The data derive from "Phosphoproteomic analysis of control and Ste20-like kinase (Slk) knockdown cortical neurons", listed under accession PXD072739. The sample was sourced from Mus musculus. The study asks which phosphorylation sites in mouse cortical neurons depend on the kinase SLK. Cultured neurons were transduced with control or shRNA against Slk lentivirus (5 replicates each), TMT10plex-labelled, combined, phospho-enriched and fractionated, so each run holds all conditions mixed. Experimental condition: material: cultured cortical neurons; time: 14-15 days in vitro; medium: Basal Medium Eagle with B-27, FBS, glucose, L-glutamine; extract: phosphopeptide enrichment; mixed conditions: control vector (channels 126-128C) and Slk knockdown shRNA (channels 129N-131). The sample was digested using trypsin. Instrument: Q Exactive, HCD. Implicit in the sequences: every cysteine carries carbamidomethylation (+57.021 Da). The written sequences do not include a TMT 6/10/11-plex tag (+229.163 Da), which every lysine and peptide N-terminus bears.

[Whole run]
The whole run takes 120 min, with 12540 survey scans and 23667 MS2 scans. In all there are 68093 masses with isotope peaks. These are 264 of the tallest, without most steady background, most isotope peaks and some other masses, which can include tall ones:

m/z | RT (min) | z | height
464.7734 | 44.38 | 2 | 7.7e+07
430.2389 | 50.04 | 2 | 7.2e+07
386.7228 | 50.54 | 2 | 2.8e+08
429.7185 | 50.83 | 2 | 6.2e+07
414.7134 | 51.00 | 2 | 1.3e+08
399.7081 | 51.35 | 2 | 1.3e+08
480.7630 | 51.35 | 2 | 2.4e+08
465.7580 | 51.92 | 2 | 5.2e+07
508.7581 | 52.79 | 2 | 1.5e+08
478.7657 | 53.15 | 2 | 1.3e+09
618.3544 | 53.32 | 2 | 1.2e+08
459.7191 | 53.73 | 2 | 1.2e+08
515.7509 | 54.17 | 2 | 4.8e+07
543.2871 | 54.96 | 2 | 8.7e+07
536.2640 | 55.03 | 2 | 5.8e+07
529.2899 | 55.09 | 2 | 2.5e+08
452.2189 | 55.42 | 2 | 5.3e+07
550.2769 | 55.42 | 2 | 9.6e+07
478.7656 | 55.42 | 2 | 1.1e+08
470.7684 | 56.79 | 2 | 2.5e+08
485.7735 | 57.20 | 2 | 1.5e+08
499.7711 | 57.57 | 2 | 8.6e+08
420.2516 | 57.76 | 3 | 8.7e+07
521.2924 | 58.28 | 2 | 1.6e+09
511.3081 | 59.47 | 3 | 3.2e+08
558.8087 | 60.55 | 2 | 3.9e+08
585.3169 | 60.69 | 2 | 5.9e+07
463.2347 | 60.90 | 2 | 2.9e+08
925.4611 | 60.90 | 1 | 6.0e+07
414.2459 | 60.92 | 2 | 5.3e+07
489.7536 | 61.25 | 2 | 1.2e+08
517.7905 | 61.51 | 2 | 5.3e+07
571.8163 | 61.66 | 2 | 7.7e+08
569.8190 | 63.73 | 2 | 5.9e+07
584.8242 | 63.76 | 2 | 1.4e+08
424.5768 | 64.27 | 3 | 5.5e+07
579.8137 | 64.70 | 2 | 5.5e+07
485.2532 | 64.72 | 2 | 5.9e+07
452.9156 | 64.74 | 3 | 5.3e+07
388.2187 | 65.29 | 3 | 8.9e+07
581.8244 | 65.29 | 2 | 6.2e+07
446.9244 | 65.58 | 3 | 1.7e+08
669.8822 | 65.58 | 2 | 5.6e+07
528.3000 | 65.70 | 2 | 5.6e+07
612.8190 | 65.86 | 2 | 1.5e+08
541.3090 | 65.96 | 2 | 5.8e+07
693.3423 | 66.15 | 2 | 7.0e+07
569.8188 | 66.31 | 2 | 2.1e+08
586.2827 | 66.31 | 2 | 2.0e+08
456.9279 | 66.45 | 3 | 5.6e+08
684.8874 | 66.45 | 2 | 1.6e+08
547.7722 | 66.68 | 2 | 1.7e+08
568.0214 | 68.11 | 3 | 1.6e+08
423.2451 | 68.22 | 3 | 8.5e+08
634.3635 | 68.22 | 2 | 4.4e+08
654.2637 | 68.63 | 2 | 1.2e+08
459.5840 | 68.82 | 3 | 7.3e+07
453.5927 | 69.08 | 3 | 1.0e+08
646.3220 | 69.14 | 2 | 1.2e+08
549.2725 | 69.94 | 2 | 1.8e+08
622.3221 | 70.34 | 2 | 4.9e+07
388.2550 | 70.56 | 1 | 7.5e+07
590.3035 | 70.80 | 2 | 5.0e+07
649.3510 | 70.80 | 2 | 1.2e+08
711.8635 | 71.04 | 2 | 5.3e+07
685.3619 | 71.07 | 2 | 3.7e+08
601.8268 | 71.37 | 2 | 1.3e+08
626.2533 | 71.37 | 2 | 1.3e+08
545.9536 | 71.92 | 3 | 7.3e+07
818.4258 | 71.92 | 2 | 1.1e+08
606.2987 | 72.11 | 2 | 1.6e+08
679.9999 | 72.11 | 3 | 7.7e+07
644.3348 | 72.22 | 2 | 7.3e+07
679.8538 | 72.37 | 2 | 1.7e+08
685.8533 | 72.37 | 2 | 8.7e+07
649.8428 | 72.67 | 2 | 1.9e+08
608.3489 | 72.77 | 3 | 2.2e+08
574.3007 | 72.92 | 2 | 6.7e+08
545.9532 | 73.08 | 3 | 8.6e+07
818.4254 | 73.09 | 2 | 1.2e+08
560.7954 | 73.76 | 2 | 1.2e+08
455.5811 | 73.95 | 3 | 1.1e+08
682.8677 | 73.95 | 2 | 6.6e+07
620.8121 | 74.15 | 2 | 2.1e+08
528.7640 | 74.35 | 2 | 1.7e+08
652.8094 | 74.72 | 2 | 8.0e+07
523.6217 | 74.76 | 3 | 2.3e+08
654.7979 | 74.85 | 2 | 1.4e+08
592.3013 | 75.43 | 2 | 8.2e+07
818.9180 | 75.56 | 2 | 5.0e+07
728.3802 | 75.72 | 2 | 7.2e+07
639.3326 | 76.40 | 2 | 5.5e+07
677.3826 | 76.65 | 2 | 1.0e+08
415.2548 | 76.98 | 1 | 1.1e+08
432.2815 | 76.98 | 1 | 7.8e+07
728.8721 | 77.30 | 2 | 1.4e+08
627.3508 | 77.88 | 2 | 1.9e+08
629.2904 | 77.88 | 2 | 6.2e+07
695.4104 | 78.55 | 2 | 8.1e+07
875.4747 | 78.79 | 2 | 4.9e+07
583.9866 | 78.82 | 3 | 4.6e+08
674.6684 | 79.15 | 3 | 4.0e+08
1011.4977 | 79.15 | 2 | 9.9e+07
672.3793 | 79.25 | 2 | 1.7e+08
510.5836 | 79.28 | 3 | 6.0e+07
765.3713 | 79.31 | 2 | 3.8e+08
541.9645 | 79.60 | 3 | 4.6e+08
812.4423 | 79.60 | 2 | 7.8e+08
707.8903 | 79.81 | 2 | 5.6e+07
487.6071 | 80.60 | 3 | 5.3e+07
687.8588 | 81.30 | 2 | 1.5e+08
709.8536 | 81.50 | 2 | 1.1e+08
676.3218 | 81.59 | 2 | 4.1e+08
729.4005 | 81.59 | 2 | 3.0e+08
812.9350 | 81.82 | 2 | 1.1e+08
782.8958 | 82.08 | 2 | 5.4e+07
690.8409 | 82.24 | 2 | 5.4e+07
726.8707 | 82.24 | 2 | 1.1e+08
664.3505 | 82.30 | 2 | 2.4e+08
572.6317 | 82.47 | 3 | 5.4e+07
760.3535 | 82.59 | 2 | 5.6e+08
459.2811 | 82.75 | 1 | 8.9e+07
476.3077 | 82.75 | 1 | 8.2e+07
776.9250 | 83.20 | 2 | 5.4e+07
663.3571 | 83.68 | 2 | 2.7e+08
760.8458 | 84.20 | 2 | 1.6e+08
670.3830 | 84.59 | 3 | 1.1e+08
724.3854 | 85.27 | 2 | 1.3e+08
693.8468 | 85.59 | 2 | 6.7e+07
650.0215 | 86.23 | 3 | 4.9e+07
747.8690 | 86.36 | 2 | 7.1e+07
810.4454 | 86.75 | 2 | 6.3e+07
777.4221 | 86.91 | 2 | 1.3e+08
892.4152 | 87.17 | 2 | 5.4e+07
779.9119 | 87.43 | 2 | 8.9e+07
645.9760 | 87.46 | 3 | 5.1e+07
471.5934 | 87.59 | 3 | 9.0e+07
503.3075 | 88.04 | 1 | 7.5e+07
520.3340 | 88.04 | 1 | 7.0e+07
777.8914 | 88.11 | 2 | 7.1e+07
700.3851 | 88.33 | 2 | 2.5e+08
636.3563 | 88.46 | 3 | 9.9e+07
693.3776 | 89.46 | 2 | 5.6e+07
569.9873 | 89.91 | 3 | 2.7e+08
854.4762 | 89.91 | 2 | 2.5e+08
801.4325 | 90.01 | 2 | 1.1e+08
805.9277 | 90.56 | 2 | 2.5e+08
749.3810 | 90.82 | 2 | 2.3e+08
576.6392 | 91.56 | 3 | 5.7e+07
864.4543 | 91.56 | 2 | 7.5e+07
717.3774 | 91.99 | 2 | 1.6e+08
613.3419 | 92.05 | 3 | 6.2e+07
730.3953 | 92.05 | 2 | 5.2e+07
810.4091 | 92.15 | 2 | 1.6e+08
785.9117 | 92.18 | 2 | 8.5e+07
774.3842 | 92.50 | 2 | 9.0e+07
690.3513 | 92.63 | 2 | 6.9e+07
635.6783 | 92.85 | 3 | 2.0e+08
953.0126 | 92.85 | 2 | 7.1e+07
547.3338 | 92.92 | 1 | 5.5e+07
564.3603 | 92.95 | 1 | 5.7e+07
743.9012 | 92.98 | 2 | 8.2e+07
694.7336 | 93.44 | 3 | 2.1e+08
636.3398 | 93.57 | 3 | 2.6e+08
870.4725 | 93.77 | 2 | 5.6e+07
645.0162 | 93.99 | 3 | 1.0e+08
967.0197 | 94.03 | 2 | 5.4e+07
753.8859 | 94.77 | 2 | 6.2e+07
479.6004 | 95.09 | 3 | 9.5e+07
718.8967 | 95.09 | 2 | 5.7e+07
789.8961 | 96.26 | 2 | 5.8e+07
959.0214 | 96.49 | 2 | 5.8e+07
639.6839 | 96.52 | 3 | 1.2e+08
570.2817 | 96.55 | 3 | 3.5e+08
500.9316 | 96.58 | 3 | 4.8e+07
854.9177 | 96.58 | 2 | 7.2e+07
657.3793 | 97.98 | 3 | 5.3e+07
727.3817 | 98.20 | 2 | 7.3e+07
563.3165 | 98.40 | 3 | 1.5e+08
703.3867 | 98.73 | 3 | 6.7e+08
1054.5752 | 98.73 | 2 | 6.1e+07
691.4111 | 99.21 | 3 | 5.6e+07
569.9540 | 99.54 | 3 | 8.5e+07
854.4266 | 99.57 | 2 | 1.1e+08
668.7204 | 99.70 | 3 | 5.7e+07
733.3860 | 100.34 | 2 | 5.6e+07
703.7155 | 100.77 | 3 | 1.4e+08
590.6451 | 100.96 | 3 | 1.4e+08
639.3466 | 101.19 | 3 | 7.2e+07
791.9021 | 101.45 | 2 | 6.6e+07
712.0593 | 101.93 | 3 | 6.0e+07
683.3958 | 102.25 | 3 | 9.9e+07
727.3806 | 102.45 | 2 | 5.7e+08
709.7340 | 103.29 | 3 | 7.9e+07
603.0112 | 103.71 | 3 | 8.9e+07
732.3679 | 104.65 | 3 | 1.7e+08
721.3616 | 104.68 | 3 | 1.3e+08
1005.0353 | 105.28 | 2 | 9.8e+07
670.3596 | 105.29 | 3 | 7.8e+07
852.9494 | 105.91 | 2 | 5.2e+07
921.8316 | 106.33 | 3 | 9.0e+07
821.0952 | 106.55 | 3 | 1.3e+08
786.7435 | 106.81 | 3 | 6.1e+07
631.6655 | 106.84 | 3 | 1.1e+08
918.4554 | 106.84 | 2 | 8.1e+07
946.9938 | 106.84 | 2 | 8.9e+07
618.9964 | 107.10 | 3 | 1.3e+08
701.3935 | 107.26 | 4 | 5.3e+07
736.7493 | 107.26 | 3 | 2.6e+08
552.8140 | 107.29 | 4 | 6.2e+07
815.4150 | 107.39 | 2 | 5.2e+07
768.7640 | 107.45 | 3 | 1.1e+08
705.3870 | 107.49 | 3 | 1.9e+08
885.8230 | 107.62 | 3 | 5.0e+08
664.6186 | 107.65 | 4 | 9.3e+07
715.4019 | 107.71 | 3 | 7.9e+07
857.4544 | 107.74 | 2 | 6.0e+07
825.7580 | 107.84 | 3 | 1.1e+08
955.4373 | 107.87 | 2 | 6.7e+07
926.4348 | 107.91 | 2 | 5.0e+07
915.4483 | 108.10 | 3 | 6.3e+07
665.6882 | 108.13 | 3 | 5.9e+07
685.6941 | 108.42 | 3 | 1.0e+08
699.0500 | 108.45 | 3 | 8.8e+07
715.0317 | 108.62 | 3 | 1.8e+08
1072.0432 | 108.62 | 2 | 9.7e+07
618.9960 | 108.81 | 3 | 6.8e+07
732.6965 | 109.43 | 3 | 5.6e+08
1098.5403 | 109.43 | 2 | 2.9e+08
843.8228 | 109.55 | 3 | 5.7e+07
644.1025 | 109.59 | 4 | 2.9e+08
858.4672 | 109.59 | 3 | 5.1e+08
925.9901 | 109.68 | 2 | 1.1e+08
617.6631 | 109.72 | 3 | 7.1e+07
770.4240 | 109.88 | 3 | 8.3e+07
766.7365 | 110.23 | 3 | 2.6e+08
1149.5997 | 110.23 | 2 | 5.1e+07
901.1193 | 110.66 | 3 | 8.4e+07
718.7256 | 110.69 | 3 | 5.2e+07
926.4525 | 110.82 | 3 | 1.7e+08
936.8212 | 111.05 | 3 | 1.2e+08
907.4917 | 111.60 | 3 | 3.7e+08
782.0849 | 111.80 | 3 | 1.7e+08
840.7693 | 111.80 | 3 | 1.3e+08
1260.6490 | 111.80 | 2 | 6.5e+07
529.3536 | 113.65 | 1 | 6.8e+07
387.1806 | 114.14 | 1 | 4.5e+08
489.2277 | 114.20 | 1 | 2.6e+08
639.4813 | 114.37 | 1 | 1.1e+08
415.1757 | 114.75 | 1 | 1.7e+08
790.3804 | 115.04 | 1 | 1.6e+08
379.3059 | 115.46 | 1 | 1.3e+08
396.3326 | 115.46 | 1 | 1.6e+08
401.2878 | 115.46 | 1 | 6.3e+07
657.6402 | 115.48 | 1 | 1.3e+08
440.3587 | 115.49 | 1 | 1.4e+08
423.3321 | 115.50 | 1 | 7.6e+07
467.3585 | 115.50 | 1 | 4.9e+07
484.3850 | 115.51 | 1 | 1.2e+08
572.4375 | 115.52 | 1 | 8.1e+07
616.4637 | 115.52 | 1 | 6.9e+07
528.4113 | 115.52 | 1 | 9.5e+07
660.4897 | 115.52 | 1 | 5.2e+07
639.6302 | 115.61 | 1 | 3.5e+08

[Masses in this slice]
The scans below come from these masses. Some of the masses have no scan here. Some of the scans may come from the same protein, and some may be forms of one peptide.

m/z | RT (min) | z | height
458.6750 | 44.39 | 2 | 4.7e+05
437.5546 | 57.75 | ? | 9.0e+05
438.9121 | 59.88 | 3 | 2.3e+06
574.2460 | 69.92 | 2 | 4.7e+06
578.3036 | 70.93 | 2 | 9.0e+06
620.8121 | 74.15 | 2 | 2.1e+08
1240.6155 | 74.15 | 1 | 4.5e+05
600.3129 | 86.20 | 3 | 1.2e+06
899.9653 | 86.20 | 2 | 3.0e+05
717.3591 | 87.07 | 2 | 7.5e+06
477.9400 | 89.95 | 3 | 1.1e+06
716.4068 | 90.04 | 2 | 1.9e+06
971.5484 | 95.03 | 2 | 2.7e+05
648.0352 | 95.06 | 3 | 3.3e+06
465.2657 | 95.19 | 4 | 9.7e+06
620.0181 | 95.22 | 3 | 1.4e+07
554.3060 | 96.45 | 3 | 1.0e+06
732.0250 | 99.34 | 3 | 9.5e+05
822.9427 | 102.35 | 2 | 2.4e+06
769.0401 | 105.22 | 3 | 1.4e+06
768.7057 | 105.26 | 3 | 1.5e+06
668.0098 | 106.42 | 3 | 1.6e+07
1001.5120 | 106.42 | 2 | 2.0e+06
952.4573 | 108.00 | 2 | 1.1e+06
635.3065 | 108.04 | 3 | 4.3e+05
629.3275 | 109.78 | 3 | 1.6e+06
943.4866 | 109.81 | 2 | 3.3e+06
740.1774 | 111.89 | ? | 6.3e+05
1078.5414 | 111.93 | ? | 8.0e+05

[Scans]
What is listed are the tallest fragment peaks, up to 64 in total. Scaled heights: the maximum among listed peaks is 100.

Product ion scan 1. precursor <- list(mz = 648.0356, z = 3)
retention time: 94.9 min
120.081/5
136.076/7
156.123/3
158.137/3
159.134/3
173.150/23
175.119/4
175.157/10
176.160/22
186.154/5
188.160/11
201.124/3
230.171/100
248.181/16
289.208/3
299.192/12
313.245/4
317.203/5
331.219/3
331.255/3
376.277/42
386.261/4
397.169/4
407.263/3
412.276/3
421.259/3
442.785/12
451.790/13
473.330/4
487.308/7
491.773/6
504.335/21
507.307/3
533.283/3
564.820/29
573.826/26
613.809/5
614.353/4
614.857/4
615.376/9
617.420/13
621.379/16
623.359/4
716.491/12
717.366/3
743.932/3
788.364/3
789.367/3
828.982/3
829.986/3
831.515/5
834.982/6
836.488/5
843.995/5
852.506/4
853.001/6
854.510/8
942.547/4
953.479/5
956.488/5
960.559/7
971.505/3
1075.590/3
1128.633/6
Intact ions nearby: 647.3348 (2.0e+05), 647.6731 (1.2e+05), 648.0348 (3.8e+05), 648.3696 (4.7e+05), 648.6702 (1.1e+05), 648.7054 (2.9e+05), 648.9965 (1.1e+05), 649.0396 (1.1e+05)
Match: S(ph)LKDEDVLQK
Assignment confidence: 99%
Source protein: Very-long-chain enoyl-CoA reductase (Tecr, Q9CY27)
Marked peaks:
- tag ion, 230.171
- y1, 376.277
- b1, 397.169
- b2-H3PO4, 412.276
- b4-H3PO4^2+, 442.785
- y2-NH3, 487.308
- b4^2+, 491.773
- y2, 504.335
- b5-H3PO4^2+, 507.307
- b6-H3PO4^2+, 564.820
- b6^2+, 613.809
- b7-H3PO4^2+, 614.353
- b7-H3PO4^2+ M+1, 614.857
- precursor-H3PO4^3+, 615.376
- y3, 617.420
- y4, 716.491
- internal KDED, 717.366
- y5, 831.515
- y6-H2O, 942.547
- y6, 960.559
- y7, 1075.590
- b6-H3PO4, 1128.633

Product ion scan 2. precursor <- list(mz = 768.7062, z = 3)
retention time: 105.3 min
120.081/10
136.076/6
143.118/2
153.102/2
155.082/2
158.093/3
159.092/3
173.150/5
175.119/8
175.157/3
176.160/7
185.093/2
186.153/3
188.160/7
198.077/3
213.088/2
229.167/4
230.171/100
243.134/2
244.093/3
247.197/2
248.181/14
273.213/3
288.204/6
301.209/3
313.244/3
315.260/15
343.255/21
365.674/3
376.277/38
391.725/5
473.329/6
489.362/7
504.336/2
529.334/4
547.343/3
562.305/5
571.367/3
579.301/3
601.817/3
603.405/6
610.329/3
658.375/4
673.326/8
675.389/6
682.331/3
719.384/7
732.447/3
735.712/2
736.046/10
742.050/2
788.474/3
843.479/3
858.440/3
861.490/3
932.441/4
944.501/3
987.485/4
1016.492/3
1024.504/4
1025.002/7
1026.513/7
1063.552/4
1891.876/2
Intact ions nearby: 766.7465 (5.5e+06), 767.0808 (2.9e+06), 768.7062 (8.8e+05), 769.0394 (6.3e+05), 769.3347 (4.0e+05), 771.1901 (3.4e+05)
Match: LWES(ph)MERSDEENLK
Assignment confidence: 99%
Source protein: Pleckstrin homology-like domain family B member 1 (Phldb1, Q6PDH0)
Marked peaks:
- Imm-W, 159.092
- tag ion, 230.171
- a1, 315.260
- b1, 343.255
- y1, 376.277
- y2, 489.362
- b2, 529.334
- y8-NH3^2+, 601.817
- y3, 603.405
- y8^2+, 610.329
- b3, 658.375
- b9-H3PO4^2+, 673.326
- y4, 732.447
- precursor-H3PO4^3+, 736.046
- y5-H2O, 843.479
- b5-H3PO4, 858.440
- y5, 861.490
- y13-H3PO4^2+, 932.441
- b6-H3PO4, 987.485
- y7, 1063.552

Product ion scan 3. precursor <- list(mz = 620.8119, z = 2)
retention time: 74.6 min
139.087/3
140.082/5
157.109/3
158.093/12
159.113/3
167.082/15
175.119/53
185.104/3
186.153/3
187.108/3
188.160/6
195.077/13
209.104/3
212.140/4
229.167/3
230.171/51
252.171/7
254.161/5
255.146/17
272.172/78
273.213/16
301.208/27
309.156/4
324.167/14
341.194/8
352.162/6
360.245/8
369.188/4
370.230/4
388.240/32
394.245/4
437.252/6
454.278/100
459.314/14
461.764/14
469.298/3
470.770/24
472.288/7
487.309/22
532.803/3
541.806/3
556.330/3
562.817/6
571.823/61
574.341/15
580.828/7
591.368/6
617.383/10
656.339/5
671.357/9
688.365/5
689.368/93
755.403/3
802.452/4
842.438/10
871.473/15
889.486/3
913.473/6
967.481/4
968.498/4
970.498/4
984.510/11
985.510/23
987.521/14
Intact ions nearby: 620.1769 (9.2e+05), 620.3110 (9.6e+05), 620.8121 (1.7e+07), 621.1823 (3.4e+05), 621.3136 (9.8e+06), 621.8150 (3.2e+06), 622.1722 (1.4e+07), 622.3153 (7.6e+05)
Match: ASVSDLS(ph)PR
Assignment confidence: 99%
Source protein: Thyroid hormone receptor-associated protein 3 (Thrap3, Q569Z6)
Marked peaks:
- y1-H2O, 157.109
- y1-NH3, 158.093
- internal SV-CO, 159.113
- y1, 175.119
- internal SV, 187.108
- tag ion, 230.171
- y2-H2O, 254.161
- y2-NH3, 255.146
- y2, 272.172
- a1, 273.213
- b1, 301.208
- y3-H3PO4, 341.194
- a2, 360.245
- b2-H2O, 370.230
- b2, 388.240
- y4-H3PO4, 454.278
- a3, 459.314
- b3-H2O, 469.298
- b3, 487.309
- b4-H2O, 556.330
- precursor-H3PO4^2+, 571.823
- b4, 574.341
- y6-H3PO4, 656.339
- b5-H2O, 671.357
- b5, 689.368
- y7-H3PO4, 755.403
- b6, 802.452
- y8-H3PO4, 842.438
- b7-H3PO4, 871.473

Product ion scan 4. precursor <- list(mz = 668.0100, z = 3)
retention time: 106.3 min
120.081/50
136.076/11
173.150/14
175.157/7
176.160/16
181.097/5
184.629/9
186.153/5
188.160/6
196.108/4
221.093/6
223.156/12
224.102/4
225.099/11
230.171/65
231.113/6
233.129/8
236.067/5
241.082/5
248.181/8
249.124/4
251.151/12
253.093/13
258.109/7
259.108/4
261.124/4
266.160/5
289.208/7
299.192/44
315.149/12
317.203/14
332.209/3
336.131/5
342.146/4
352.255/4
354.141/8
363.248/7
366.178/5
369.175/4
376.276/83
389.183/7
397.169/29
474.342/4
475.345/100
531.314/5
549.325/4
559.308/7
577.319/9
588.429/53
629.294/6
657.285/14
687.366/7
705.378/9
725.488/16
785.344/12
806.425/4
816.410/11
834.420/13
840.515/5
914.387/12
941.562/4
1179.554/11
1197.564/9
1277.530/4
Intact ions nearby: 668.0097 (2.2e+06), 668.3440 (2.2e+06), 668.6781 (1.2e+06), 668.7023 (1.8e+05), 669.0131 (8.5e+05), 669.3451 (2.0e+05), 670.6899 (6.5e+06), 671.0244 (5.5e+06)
Match: S(ph)PYQEFTDHLVK
Assignment confidence: 99%
Source protein: Small ribosomal subunit protein uS5 (Rps2, P25444)
Marked peaks:
- Imm-F, 120.081
- Imm-Y, 136.076
- internal HL-CO, 223.156
- internal DH-CO, 225.099
- tag ion, 230.171
- internal FT-H2O, 231.113
- internal PY-CO, 233.129
- internal FT, 249.124
- internal HL, 251.151
- internal DH, 253.093
- internal QE, 258.109
- internal PY, 261.124
- internal TDH-H2O, 336.131
- internal TDH, 354.141
- y4^2+, 363.248
- internal DHL, 366.178
- a1, 369.175
- y1, 376.276
- internal PYQ, 389.183
- b1, 397.169
- y2, 475.345
- b3-H3PO4, 559.308
- y3, 588.429
- a3, 629.294
- b3, 657.285
- b4-H3PO4, 687.366
- y4, 725.488
- b4, 785.344
- b5-H3PO4, 816.410
- y5, 840.515
- b5, 914.387
- y6, 941.562
- b8-H3PO4, 1179.554
- b8, 1277.530

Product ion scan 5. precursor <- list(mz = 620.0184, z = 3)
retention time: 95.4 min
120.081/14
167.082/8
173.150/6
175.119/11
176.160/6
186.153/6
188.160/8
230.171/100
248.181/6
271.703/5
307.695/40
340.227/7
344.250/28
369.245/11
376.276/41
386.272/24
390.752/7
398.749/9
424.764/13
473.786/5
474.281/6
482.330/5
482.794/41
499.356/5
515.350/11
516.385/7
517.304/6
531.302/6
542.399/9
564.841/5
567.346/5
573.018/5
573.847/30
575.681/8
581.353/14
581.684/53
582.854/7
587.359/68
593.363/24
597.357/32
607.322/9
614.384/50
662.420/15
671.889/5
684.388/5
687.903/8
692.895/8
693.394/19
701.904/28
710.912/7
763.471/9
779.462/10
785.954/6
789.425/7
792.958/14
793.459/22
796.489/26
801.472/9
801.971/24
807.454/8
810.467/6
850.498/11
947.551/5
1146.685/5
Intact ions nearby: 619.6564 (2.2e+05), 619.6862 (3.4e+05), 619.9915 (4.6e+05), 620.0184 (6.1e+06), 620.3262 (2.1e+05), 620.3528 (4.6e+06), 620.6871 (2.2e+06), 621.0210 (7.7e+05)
Match: RIDIS(ph)PSTFRK
Assignment confidence: 99%
Source protein: Thyroid hormone receptor-associated protein 3 (Thrap3, Q569Z6)
Marked peaks:
- Imm-F, 120.081
- tag ion, 230.171
- b3^2+, 307.695
- y3^2+, 340.227
- y1, 376.276
- b1, 386.272
- y4^2+, 390.752
- b5-H3PO4^2+, 398.749
- y6-H2O^2+, 473.786
- y6-NH3^2+, 474.281
- b2-NH3, 482.330
- y6^2+, 482.794
- b2, 499.356
- y2-NH3, 515.350
- y7-H3PO4^2+, 517.304
- y8-H3PO4^2+, 573.847
- precursor-H3PO4^3+, 587.359
- b3-NH3, 597.357
- b3, 614.384
- y3-NH3, 662.420
- y10-H3PO4^2+, 687.903
- b10-H3PO4^2+, 692.895
- y4-NH3, 763.471
- b5-H3PO4, 796.489
- y5-NH3, 850.498
- y6-NH3, 947.551
- y8-H3PO4, 1146.685

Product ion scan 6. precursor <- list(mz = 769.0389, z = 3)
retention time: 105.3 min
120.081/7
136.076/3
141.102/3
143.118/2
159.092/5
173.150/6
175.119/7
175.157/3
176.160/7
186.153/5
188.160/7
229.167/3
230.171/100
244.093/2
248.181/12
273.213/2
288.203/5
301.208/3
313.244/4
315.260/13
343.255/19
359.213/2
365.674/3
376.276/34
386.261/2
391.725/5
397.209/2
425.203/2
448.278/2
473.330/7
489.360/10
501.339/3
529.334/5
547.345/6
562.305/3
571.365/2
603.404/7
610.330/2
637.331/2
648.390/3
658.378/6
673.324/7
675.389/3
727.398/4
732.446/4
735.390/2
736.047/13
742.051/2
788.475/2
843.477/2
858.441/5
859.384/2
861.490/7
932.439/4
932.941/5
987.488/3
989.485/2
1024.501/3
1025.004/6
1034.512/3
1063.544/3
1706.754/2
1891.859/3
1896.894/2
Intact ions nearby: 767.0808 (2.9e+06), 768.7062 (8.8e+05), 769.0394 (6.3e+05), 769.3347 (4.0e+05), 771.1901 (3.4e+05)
Match: LWES(ph)MERSDEENLK with an M+1 precursor
Assignment confidence: 99%
Source protein: Pleckstrin homology-like domain family B member 1 (Phldb1, Q6PDH0)
Marked peaks:
- Imm-W, 159.092
- tag ion, 230.171
- a1, 315.260
- b1, 343.255
- y1, 376.276
- y2, 489.360
- a2, 501.339
- b2, 529.334
- y3, 603.404
- y8^2+, 610.330
- b3, 658.378
- b9-H3PO4^2+, 673.324
- b4-H3PO4, 727.398
- y4, 732.446
- precursor-H3PO4^3+, 736.047
- y5-H2O, 843.477
- b5-H3PO4, 858.441
- b12-H3PO4^2+, 859.384
- y5, 861.490
- y13-H3PO4^2+, 932.439
- y13-H3PO4^2+ M+1, 932.941
- b6-H3PO4, 987.488
- y7, 1063.544

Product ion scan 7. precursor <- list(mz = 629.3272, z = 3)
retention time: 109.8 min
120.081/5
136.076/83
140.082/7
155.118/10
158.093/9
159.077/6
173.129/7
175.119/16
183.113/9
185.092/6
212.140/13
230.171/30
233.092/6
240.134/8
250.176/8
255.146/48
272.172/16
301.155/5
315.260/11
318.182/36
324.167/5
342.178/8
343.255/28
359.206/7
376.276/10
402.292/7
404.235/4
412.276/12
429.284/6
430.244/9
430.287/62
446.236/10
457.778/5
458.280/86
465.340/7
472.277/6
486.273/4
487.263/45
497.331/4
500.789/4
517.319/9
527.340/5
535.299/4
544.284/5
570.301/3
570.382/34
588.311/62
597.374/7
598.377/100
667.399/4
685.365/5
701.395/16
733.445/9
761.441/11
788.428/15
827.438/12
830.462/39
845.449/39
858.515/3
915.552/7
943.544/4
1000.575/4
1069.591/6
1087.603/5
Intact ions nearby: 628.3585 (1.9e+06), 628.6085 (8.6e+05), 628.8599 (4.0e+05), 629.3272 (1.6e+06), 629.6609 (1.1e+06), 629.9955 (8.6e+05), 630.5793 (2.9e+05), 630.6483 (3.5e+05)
Match: LSPAYS(ph)LGSLTGASPR
Assignment confidence: 99%
Source protein: Pleckstrin homology-like domain family B member 1 (Phldb1, Q6PDH0)
Marked peaks:
- Imm-Y, 136.076
- y1-NH3, 158.093
- internal TG, 159.077
- y1, 175.119
- internal SP, 185.092
- tag ion, 230.171
- y2-NH3, 255.146
- y2, 272.172
- a1, 315.260
- y3-NH3, 342.178
- b1, 343.255
- y3, 359.206
- a2, 402.292
- b2-H2O, 412.276
- y4, 430.244
- b2, 430.287
- y5, 487.263
- b3, 527.340
- y6-H2O, 570.301
- a4, 570.382
- y6, 588.311
- b4, 598.377
- y7, 701.395
- a5, 733.445
- b5, 761.441
- y8, 788.428
- y9-H2O, 827.438
- b6-H3PO4, 830.462
- y9, 845.449
- b7-H3PO4, 943.544
- b8-H3PO4, 1000.575
- b9-H3PO4, 1087.603

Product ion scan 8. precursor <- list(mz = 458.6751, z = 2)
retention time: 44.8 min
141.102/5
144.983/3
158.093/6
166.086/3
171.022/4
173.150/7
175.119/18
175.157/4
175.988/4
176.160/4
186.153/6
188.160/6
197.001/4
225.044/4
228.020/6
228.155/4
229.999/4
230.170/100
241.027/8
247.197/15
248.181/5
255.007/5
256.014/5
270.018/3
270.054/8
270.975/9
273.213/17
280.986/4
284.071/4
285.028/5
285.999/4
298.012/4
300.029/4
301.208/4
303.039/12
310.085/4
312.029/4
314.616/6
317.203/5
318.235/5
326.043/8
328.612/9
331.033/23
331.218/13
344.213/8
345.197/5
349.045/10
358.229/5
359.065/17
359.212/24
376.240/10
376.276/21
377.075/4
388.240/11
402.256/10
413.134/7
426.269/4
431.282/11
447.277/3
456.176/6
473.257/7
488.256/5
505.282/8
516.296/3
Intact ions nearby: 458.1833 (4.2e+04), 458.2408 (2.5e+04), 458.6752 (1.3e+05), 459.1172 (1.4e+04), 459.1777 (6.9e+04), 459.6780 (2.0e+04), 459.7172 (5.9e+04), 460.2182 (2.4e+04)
Match: not identified

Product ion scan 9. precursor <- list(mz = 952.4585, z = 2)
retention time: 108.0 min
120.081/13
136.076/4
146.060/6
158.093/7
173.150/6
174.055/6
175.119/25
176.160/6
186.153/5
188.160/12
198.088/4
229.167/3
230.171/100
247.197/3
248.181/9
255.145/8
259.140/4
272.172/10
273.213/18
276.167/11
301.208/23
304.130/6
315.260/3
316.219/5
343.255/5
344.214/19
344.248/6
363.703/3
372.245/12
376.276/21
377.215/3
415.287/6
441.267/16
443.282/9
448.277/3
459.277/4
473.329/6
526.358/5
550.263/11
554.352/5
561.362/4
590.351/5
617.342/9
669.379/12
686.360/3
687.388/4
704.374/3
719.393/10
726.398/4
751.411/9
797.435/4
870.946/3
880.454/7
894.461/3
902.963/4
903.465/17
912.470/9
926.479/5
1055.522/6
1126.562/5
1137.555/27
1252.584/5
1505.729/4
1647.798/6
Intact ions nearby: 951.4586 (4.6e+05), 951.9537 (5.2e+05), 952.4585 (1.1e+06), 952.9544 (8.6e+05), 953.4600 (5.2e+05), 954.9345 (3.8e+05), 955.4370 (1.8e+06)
Match: NVFEVGAGDS(ph)PTFPR with an M+2 precursor
Assignment confidence: 95%
Source protein: Mitogen-activated protein kinase kinase kinase 11 (Map3k11, Q80XI6)
Marked peaks:
- Imm-F, 120.081
- y1-NH3, 158.093
- y1, 175.119
- tag ion, 230.171
- y2-NH3, 255.145
- y2, 272.172
- a1, 316.219
- b1, 344.214
- a2, 415.287
- b2, 443.282
- b3, 590.351
- y5, 617.342
- y6-H3PO4, 686.360
- b4, 719.393

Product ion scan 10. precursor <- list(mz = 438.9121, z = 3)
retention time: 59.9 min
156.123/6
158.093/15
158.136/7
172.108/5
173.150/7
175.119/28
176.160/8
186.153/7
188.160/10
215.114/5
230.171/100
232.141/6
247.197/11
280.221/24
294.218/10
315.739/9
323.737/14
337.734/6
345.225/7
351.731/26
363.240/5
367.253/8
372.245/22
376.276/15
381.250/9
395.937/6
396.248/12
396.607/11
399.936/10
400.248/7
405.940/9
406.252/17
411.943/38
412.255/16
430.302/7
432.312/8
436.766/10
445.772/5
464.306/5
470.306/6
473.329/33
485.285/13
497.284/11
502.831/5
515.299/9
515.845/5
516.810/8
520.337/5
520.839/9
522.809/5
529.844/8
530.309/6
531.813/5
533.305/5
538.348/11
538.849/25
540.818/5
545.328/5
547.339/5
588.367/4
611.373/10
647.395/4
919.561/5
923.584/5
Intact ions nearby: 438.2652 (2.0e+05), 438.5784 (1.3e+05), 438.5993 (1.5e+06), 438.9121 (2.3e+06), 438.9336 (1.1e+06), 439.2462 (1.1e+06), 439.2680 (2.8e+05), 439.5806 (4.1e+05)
Match: KDST(ph)LGR
Assignment confidence: 40%
Alternatives: KDS(ph)TLGR (prob. 35%); anything else (prob. 25%)
Too few site-determining ions to place the modification firmly.
Source protein: Plexin-D1 (Plxnd1, Q3UH93), if the peptide is right
Marked peaks under the best match:
- y1-NH3, 158.093
- y1, 175.119
- y2-NH3, 215.114
- tag ion, 230.171
- y2, 232.141
- b1^2+, 294.218
- y3, 345.225
- b2^2+, 351.731
- precursor-H3PO4^3+, 406.252
- b4-H3PO4^2+, 436.766
- y5-H3PO4, 515.299

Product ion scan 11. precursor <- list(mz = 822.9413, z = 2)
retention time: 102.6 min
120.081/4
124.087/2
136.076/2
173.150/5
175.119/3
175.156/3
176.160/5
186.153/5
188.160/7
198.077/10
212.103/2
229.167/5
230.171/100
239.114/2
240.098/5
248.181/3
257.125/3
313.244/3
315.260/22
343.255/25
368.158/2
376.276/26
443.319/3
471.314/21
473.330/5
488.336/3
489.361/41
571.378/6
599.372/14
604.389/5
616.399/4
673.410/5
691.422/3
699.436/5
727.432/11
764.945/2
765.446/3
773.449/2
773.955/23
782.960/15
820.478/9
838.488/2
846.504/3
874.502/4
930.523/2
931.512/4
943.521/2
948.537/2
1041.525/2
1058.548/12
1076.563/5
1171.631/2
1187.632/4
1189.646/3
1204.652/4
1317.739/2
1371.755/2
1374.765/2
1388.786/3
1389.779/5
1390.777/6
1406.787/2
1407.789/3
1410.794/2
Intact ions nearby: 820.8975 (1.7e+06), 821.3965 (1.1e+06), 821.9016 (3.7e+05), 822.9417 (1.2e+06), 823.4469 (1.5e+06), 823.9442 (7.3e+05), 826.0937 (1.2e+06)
Match: IQQQFS(ph)DLK
Assignment confidence: 99%
Source protein: Pre-mRNA-processing factor 6 (Prpf6, Q91YR7)
Marked peaks:
- Imm-F, 120.081
- tag ion, 230.171
- internal QQ, 257.125
- a1, 315.260
- b1, 343.255
- y1, 376.276
- a2, 443.319
- b2, 471.314
- y2, 489.361
- a3, 571.378
- b3, 599.372
- y3, 604.389
- y4-H3PO4, 673.410
- a4, 699.436
- b4, 727.432
- precursor-H3PO4^2+, 773.955
- y5-H3PO4, 820.478
- a5, 846.504
- b5, 874.502
- b6-H3PO4, 943.521
- y6-H3PO4, 948.537
- b7-H3PO4, 1058.548
- b8-H3PO4, 1171.631
- y8-H3PO4, 1204.652

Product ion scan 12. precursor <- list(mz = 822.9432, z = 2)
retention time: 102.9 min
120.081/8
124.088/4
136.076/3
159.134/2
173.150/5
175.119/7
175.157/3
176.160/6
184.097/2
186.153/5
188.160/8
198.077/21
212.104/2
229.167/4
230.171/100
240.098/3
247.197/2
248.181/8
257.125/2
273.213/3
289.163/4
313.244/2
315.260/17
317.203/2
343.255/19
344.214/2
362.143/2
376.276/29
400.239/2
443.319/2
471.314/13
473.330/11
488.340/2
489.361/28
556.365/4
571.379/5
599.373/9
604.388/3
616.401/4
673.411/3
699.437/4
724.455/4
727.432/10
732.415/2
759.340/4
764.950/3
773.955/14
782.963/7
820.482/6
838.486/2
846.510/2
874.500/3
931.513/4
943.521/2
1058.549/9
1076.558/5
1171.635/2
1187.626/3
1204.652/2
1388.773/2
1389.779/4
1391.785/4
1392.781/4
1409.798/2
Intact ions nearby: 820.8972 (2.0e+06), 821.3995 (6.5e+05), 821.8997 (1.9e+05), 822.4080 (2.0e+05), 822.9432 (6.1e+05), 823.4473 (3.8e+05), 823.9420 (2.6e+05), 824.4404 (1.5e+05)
The same precursor as scan 11 and at about the same time. Recurring here: that scan's b1, b2, b3, b4, b5, y1, y2 and y3.
Match: IQQQFS(ph)DLK
Assignment confidence: 99%
Source protein: Pre-mRNA-processing factor 6 (Prpf6, Q91YR7)
Marked peaks:
- Imm-F, 120.081
- tag ion, 230.171
- a1, 315.260
- b1, 343.255
- y1, 376.276
- a2, 443.319
- b2, 471.314
- y2, 489.361
- a3, 571.379
- b3, 599.373
- y3, 604.388
- y4-H3PO4, 673.411
- a4, 699.437
- b4, 727.432
- precursor-H3PO4^2+, 773.955
- y5-H3PO4, 820.482
- a5, 846.510
- b5, 874.500
- b6-H3PO4, 943.521
- b7-H3PO4, 1058.549
- b8-H3PO4, 1171.635
- y8-H3PO4, 1204.652

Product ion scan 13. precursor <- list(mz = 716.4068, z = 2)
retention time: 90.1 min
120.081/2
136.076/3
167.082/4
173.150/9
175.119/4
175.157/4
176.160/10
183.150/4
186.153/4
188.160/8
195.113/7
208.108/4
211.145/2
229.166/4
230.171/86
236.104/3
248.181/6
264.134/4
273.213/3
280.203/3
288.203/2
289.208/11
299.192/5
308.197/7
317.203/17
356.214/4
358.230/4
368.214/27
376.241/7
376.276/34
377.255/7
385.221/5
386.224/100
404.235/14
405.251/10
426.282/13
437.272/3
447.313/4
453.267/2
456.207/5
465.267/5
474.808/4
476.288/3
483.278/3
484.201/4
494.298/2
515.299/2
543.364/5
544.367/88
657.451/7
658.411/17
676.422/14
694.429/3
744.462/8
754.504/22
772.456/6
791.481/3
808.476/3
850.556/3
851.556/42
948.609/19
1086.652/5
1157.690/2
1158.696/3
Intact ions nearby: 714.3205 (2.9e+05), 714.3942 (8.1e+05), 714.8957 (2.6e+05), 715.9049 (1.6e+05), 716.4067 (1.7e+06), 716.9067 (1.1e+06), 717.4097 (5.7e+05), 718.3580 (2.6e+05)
Match: SS(ph)PPPLPAK
Assignment confidence: 98%
Source protein: Pleckstrin homology-like domain family B member 1 (Phldb1, Q6PDH0)
Marked peaks:
- internal PL-CO, 183.150
- internal PP, 195.113
- internal PL, 211.145
- tag ion, 230.171
- a1, 289.208
- internal PPL, 308.197
- b1, 317.203
- y1, 376.276
- b2-H3PO4, 386.224
- internal PPPL, 405.251
- y6^2+, 426.282
- y2, 447.313
- a2, 456.207
- y7^2+, 474.808
- internal PPLPA, 476.288
- b3-H3PO4, 483.278
- b2, 484.201
- y3, 544.367
- y4, 657.451
- y5, 754.504
- y6, 851.556
- y7, 948.609

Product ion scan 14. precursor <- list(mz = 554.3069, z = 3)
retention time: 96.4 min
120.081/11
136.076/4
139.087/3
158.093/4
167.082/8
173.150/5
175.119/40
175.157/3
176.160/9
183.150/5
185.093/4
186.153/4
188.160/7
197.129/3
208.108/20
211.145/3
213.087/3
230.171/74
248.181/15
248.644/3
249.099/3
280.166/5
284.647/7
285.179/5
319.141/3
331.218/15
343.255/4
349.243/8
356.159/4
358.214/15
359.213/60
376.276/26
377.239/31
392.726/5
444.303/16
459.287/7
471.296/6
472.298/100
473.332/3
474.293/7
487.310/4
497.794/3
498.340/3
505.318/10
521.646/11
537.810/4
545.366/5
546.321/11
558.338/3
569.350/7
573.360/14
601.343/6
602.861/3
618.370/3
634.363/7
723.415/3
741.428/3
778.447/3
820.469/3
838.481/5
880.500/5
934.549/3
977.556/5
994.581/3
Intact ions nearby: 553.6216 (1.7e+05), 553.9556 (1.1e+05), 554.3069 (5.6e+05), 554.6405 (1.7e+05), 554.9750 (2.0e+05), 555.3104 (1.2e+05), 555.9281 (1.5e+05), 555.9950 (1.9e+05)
Match: ELPPLS(ph)PSLSRR
Assignment confidence: 99%
Source protein: Pleckstrin homology-like domain family B member 1 (Phldb1, Q6PDH0)
Marked peaks:
- y1-NH3, 158.093
- internal PS-H2O, 167.082
- y1, 175.119
- internal LP-CO, 183.150
- internal PS, 185.093
- internal LP, 211.145
- tag ion, 230.171
- y2, 331.218
- y6^2+, 358.214
- b1, 359.213
- y7-H3PO4^2+, 392.726
- a2, 444.303
- b2, 472.298
- y9-H3PO4^2+, 497.794
- precursor-H3PO4^3+, 521.646
- y10-H3PO4^2+, 546.321
- b3, 569.350
- y5-NH3, 601.343
- y11-H3PO4^2+, 602.861
- y5, 618.370
- y9-H3PO4, 994.581

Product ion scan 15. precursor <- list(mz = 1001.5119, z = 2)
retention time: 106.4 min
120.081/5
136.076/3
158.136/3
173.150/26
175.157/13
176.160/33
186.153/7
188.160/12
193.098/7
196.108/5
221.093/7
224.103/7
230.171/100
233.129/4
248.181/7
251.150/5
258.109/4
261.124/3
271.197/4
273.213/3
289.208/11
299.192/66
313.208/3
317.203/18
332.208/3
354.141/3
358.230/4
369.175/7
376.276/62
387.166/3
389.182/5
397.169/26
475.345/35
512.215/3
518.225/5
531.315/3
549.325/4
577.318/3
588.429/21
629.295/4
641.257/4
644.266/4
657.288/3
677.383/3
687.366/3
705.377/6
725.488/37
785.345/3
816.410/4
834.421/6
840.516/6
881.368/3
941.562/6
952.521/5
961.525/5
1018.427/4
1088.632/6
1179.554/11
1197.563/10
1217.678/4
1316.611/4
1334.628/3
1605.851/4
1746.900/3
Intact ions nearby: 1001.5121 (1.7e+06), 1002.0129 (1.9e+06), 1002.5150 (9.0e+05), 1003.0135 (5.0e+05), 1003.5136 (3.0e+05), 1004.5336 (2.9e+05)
The same neutral mass as scan 4, at another charge and at about the same time. The peaks in common include that scan's b3, b4, y1, y2, y3, y4, y5 and y6.
Match: S(ph)PYQEFTDHLVK
Assignment confidence: 99%
Source protein: Small ribosomal subunit protein uS5 (Rps2, P25444)
Marked peaks:
- Imm-F, 120.081
- Imm-Y, 136.076
- tag ion, 230.171
- internal TDH, 354.141
- a1, 369.175
- y1, 376.276
- internal PYQ, 389.182
- b1, 397.169
- y2, 475.345
- internal PYQE, 518.225
- y3, 588.429
- a3, 629.295
- b3, 657.288
- b4-H3PO4, 687.366
- y4, 725.488
- b4, 785.345
- b5-H3PO4, 816.410
- y5, 840.516
- y6, 941.562
- precursor-H3PO4^2+, 952.521
- y7, 1088.632
- b8-H3PO4, 1179.554
- y8, 1217.678
- b9-H3PO4, 1316.611
- y11, 1605.851

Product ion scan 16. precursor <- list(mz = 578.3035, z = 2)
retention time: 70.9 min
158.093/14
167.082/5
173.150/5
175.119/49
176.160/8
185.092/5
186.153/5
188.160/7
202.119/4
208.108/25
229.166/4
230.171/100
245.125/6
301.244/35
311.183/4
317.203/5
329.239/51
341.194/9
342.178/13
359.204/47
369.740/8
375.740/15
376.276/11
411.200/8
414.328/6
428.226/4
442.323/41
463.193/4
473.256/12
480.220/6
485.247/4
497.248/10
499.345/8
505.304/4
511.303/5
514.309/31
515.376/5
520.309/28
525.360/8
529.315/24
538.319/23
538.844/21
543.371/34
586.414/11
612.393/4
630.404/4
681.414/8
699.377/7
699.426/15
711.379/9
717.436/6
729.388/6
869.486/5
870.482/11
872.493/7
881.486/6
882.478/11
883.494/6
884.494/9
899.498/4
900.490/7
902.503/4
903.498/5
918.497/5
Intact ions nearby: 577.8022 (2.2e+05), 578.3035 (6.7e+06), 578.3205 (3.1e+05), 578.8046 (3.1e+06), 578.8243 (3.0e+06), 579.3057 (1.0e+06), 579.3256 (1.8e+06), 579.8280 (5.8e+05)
Match: VLTSS(ph)PSR
Assignment confidence: 98%
Source protein: Pleckstrin homology-like domain family B member 1 (Phldb1, Q6PDH0)
Marked peaks:
- y1-NH3, 158.093
- internal PS-H2O, 167.082
- y1, 175.119
- internal PS, 185.092
- tag ion, 230.171
- y2-NH3, 245.125
- a1, 301.244
- b1, 329.239
- y3-H2O, 341.194
- y3-NH3, 342.178
- y3, 359.204
- a2, 414.328
- y4-H3PO4, 428.226
- b2, 442.323
- a3, 515.376
- b3-H2O, 525.360
- precursor-H3PO4^2+, 529.315
- b3, 543.371
- b4-H2O, 612.393
- b4, 630.404
- b5-H3PO4, 699.426
- y7-H3PO4, 729.388

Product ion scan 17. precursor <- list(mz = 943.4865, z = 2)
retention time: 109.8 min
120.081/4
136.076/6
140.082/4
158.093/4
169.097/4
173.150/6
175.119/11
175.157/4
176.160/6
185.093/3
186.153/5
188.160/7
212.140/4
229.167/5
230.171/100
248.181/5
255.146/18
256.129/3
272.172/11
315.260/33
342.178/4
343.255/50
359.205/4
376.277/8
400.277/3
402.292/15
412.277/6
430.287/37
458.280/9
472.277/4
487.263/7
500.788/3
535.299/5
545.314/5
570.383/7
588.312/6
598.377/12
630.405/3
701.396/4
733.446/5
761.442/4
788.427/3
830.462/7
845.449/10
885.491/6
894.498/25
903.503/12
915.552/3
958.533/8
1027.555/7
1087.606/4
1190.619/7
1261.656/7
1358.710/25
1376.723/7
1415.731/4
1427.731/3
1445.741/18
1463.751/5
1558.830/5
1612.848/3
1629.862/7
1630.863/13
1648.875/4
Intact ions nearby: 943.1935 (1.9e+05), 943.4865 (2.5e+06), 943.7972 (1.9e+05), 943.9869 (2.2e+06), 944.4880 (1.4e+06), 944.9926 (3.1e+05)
The same neutral mass as scan 7, at another charge and at about the same time. Shared peaks include that scan's y1, y2, y3, y5, y6, y7, y8 and y9.
Match: LSPAYS(ph)LGSLTGASPR
Assignment confidence: 99%
Source protein: Pleckstrin homology-like domain family B member 1 (Phldb1, Q6PDH0)
Marked peaks:
- Imm-Y, 136.076
- y1-NH3, 158.093
- internal PA, 169.097
- y1, 175.119
- internal SP, 185.093
- tag ion, 230.171
- y2-NH3, 255.146
- internal SPA, 256.129
- y2, 272.172
- a1, 315.260
- y3-NH3, 342.178
- b1, 343.255
- y3, 359.205
- a2, 402.292
- b2-H2O, 412.277
- b2, 430.287
- y5, 487.263
- a4, 570.383
- y6, 588.312
- b4, 598.377
- y7, 701.396
- a5, 733.446
- b5, 761.442
- y8, 788.427
- b6-H3PO4, 830.462
- y9, 845.449
- precursor-H3PO4^2+, 894.498
- y10, 958.533
- y11-H3PO4, 1027.555
- b9-H3PO4, 1087.606
- y12-H3PO4, 1190.619
- y13-H3PO4, 1261.656
- y14-H3PO4, 1358.710
- y15-H3PO4, 1445.741

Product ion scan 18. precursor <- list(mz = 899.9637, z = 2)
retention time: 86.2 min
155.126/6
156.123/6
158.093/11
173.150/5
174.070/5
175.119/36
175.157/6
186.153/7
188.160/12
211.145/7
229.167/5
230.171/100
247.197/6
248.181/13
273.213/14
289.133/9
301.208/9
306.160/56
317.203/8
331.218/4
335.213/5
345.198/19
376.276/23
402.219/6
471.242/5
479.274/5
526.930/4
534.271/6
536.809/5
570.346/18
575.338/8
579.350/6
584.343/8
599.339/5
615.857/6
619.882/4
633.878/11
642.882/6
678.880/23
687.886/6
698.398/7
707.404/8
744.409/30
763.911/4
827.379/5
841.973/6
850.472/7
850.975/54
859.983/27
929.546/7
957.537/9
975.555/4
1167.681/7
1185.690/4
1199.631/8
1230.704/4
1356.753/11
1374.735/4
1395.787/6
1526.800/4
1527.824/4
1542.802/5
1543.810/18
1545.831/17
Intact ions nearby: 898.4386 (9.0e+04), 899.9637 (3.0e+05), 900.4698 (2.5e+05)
Match: DGS(ph)KEPIVEMR
Assignment confidence: 99%
Source protein: Neural cell adhesion molecule 2 (Ncam2, O35136)
Marked peaks:
- y1-NH3, 158.093
- y1, 175.119
- internal PI, 211.145
- tag ion, 230.171
- y2-NH3, 289.133
- y2, 306.160
- a1, 317.203
- b1, 345.198
- b2, 402.219
- b3-H3PO4, 471.242
- b5-H3PO4^2+, 479.274
- y4, 534.271
- b7-H3PO4^2+, 584.343
- y8^2+, 615.857
- b8-H3PO4^2+, 633.878
- y10-H3PO4^2+, 678.880
- b9-H3PO4^2+, 698.398
- y6, 744.409
- precursor-H3PO4^2+, 850.975
- b5-H3PO4, 957.537
- b7-H3PO4, 1167.681
- y8, 1230.704
- y10-H3PO4, 1356.753
- b9-H3PO4, 1395.787

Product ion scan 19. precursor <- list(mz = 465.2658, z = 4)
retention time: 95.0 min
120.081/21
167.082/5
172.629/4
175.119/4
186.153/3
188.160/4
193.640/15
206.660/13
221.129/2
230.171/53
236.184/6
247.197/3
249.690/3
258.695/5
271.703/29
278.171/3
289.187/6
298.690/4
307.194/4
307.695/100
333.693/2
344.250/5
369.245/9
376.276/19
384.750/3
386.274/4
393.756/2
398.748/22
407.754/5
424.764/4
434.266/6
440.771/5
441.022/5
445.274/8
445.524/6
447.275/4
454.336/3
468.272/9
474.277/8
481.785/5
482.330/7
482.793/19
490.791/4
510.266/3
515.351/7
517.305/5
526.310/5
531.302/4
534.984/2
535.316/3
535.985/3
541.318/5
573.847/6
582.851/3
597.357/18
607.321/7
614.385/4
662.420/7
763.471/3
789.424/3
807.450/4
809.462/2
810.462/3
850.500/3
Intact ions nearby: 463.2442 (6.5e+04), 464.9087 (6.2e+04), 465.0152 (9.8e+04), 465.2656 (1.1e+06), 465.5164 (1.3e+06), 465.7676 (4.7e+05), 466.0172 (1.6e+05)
Same neutral mass as scan 5, at another charge and at about the same time. Recurring here: that scan's b1, b3, b3^2+, y1 and y6^2+.
Match: RIDIS(ph)PSTFRK
Assignment confidence: 99%
Source protein: Thyroid hormone receptor-associated protein 3 (Thrap3, Q569Z6)
Marked peaks:
- Imm-F, 120.081
- b1^2+, 193.640
- tag ion, 230.171
- b3-H2O^2+, 298.690
- b3^2+, 307.695
- y1, 376.276
- b1, 386.274
- b5-H3PO4^2+, 398.748
- y5^2+, 434.266
- precursor-H3PO4^4+, 440.771
- precursor-H3PO4^4+ M+1, 441.022
- b6-H3PO4^2+, 447.275
- y6-NH3^2+, 474.277
- b2-NH3, 482.330
- y6^2+, 482.793
- b7-H3PO4^2+, 490.791
- y2-NH3, 515.351
- y7-H3PO4^2+, 517.305
- b8-H3PO4^2+, 541.318
- y8-H3PO4^2+, 573.847
- b3-NH3, 597.357
- b3, 614.385
- y3-NH3, 662.420
- y4-NH3, 763.471
- y5-NH3, 850.500

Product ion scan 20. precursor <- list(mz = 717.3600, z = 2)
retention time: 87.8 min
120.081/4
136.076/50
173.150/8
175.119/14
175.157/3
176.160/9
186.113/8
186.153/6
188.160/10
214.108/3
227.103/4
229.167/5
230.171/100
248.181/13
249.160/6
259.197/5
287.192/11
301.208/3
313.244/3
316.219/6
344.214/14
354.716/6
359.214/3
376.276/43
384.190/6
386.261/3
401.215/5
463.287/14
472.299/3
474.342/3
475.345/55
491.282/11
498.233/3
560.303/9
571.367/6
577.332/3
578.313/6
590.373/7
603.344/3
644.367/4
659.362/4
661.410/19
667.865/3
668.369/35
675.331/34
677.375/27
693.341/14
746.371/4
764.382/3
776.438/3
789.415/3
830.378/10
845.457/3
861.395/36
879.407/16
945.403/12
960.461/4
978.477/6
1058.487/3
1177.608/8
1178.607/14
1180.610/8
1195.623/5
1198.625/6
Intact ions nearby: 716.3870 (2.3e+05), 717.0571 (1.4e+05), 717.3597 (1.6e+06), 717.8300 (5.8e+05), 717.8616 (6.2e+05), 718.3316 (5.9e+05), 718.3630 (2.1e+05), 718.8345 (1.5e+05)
Match: GGFS(ph)DADVK
Assignment confidence: 99%
Source protein: Thyroid hormone receptor-associated protein 3 (Thrap3, Q569Z6)
Marked peaks:
- Imm-F, 120.081
- tag ion, 230.171
- a1, 259.197
- b1, 287.192
- a2, 316.219
- b2, 344.214
- y1, 376.276
- a3, 463.287
- y2, 475.345
- b3, 491.282
- b4-H3PO4, 560.303
- y3, 590.373
- y4, 661.410
- precursor-H3PO4^2+, 668.369
- b5-H3PO4, 675.331
- b6-H3PO4, 746.371
- y5, 776.438
- y6-H3PO4, 845.457
- b7-H3PO4, 861.395
- b8-H3PO4, 960.461

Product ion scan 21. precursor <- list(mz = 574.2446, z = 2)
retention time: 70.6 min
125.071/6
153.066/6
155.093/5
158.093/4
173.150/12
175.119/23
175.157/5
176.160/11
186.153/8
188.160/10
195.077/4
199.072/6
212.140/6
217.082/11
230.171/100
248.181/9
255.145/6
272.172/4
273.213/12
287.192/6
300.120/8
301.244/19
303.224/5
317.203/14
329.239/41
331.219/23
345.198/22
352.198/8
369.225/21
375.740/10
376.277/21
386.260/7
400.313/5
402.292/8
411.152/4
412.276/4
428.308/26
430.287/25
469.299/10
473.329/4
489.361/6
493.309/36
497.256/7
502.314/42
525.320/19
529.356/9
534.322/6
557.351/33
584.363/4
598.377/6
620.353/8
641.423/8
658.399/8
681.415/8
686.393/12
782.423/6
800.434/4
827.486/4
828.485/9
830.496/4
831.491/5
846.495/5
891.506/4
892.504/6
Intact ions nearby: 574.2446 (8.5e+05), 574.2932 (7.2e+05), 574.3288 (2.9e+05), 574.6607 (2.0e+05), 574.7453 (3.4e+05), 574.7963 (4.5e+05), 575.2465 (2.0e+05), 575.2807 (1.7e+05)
Match: unassigned

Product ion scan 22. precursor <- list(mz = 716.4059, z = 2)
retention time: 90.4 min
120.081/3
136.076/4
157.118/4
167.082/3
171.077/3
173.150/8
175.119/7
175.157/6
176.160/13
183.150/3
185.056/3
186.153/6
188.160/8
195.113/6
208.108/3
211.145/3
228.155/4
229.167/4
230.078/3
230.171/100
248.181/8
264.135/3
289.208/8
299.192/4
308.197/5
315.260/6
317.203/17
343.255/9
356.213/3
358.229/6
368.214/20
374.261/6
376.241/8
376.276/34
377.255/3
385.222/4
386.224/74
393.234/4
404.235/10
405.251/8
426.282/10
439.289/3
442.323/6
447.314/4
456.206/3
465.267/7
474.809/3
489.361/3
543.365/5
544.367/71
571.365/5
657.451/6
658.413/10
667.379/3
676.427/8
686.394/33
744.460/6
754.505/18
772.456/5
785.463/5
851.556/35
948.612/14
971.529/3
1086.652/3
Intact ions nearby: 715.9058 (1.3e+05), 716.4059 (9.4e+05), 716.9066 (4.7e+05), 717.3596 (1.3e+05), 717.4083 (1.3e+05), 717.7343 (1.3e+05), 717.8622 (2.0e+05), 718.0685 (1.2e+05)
The same precursor as scan 13 and at about the same time. Shared peaks include that scan's y2, y3, y4, y5, y6, y6^2+, y7 and y7^2+.
Match: SS(ph)PPPLPAK
Assignment confidence: 98%
Source protein: Pleckstrin homology-like domain family B member 1 (Phldb1, Q6PDH0)
Marked peaks:
- internal PL-CO, 183.150
- internal PP, 195.113
- internal PL, 211.145
- tag ion, 230.171
- a1, 289.208
- internal PPL, 308.197
- b1, 317.203
- y1, 376.276
- b2-H3PO4, 386.224
- internal PPPL, 405.251
- y6^2+, 426.282
- y2, 447.314
- a2, 456.206
- y7^2+, 474.809
- y3, 544.367
- y4, 657.451
- y5, 754.505
- y6, 851.556
- y7, 948.612

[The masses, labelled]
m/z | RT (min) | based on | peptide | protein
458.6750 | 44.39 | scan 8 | unassigned | -
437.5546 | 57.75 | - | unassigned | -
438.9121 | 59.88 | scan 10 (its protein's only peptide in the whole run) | KDST(ph)LGR (only a guess) | Plxnd1, if the peptide is right (rests on one peptide)
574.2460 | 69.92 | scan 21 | unassigned | -
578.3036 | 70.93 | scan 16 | VLTSS(ph)PSR | Phldb1
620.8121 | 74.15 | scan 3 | ASVSDLS(ph)PR | Thrap3
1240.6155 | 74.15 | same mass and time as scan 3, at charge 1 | ASVSDLS(ph)PR | Thrap3
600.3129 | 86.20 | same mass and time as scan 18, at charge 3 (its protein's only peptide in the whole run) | DGS(ph)KEPIVEMR | Ncam2 (rests on one peptide)
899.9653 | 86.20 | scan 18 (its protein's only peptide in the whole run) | DGS(ph)KEPIVEMR | Ncam2 (rests on one peptide)
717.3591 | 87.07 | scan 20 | GGFS(ph)DADVK | Thrap3
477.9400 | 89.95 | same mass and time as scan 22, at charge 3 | SS(ph)PPPLPAK | Phldb1
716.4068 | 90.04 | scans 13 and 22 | SS(ph)PPPLPAK | Phldb1
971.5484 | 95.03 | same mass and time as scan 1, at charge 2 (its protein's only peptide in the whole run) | S(ph)LKDEDVLQK | Tecr (rests on one peptide)
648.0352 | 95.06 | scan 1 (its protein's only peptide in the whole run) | S(ph)LKDEDVLQK | Tecr (rests on one peptide)
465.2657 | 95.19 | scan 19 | RIDIS(ph)PSTFRK | Thrap3
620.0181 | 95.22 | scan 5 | RIDIS(ph)PSTFRK | Thrap3
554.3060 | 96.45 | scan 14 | ELPPLS(ph)PSLSRR | Phldb1
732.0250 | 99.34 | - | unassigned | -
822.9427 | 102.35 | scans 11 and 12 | IQQQFS(ph)DLK | Prpf6
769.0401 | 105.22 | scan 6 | LWES(ph)MERSDEENLK with an M+1 precursor | Phldb1
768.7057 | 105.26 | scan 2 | LWES(ph)MERSDEENLK | Phldb1
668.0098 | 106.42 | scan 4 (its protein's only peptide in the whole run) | S(ph)PYQEFTDHLVK | Rps2 (rests on one peptide)
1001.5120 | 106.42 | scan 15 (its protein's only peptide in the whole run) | S(ph)PYQEFTDHLVK | Rps2 (rests on one peptide)
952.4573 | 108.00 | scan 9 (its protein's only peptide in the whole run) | NVFEVGAGDS(ph)PTFPR with an M+2 precursor | Map3k11 (rests on one peptide)
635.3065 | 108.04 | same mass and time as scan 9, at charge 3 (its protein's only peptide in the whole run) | NVFEVGAGDS(ph)PTFPR with an M+2 precursor | Map3k11 (rests on one peptide)
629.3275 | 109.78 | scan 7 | LSPAYS(ph)LGSLTGASPR | Phldb1
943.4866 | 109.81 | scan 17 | LSPAYS(ph)LGSLTGASPR | Phldb1
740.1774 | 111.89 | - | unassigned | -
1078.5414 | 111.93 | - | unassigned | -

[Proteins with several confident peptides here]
- Scans 2, 6, 7, 13, 14, 16, 17 and 22: 5 peptides of Pleckstrin homology-like domain family B member 1 (Phldb1, Q6PDH0). These scans cover residues 416-423, 458-469, 540-555, 680-693 and 950-958 of its 1371 residues.
- Scans 3, 5, 19 and 20: 3 peptides of Thyroid hormone receptor-associated protein 3 (Thrap3, Q569Z6). These scans cover residues 237-245, 376-384 and 675-685 of its 951 residues.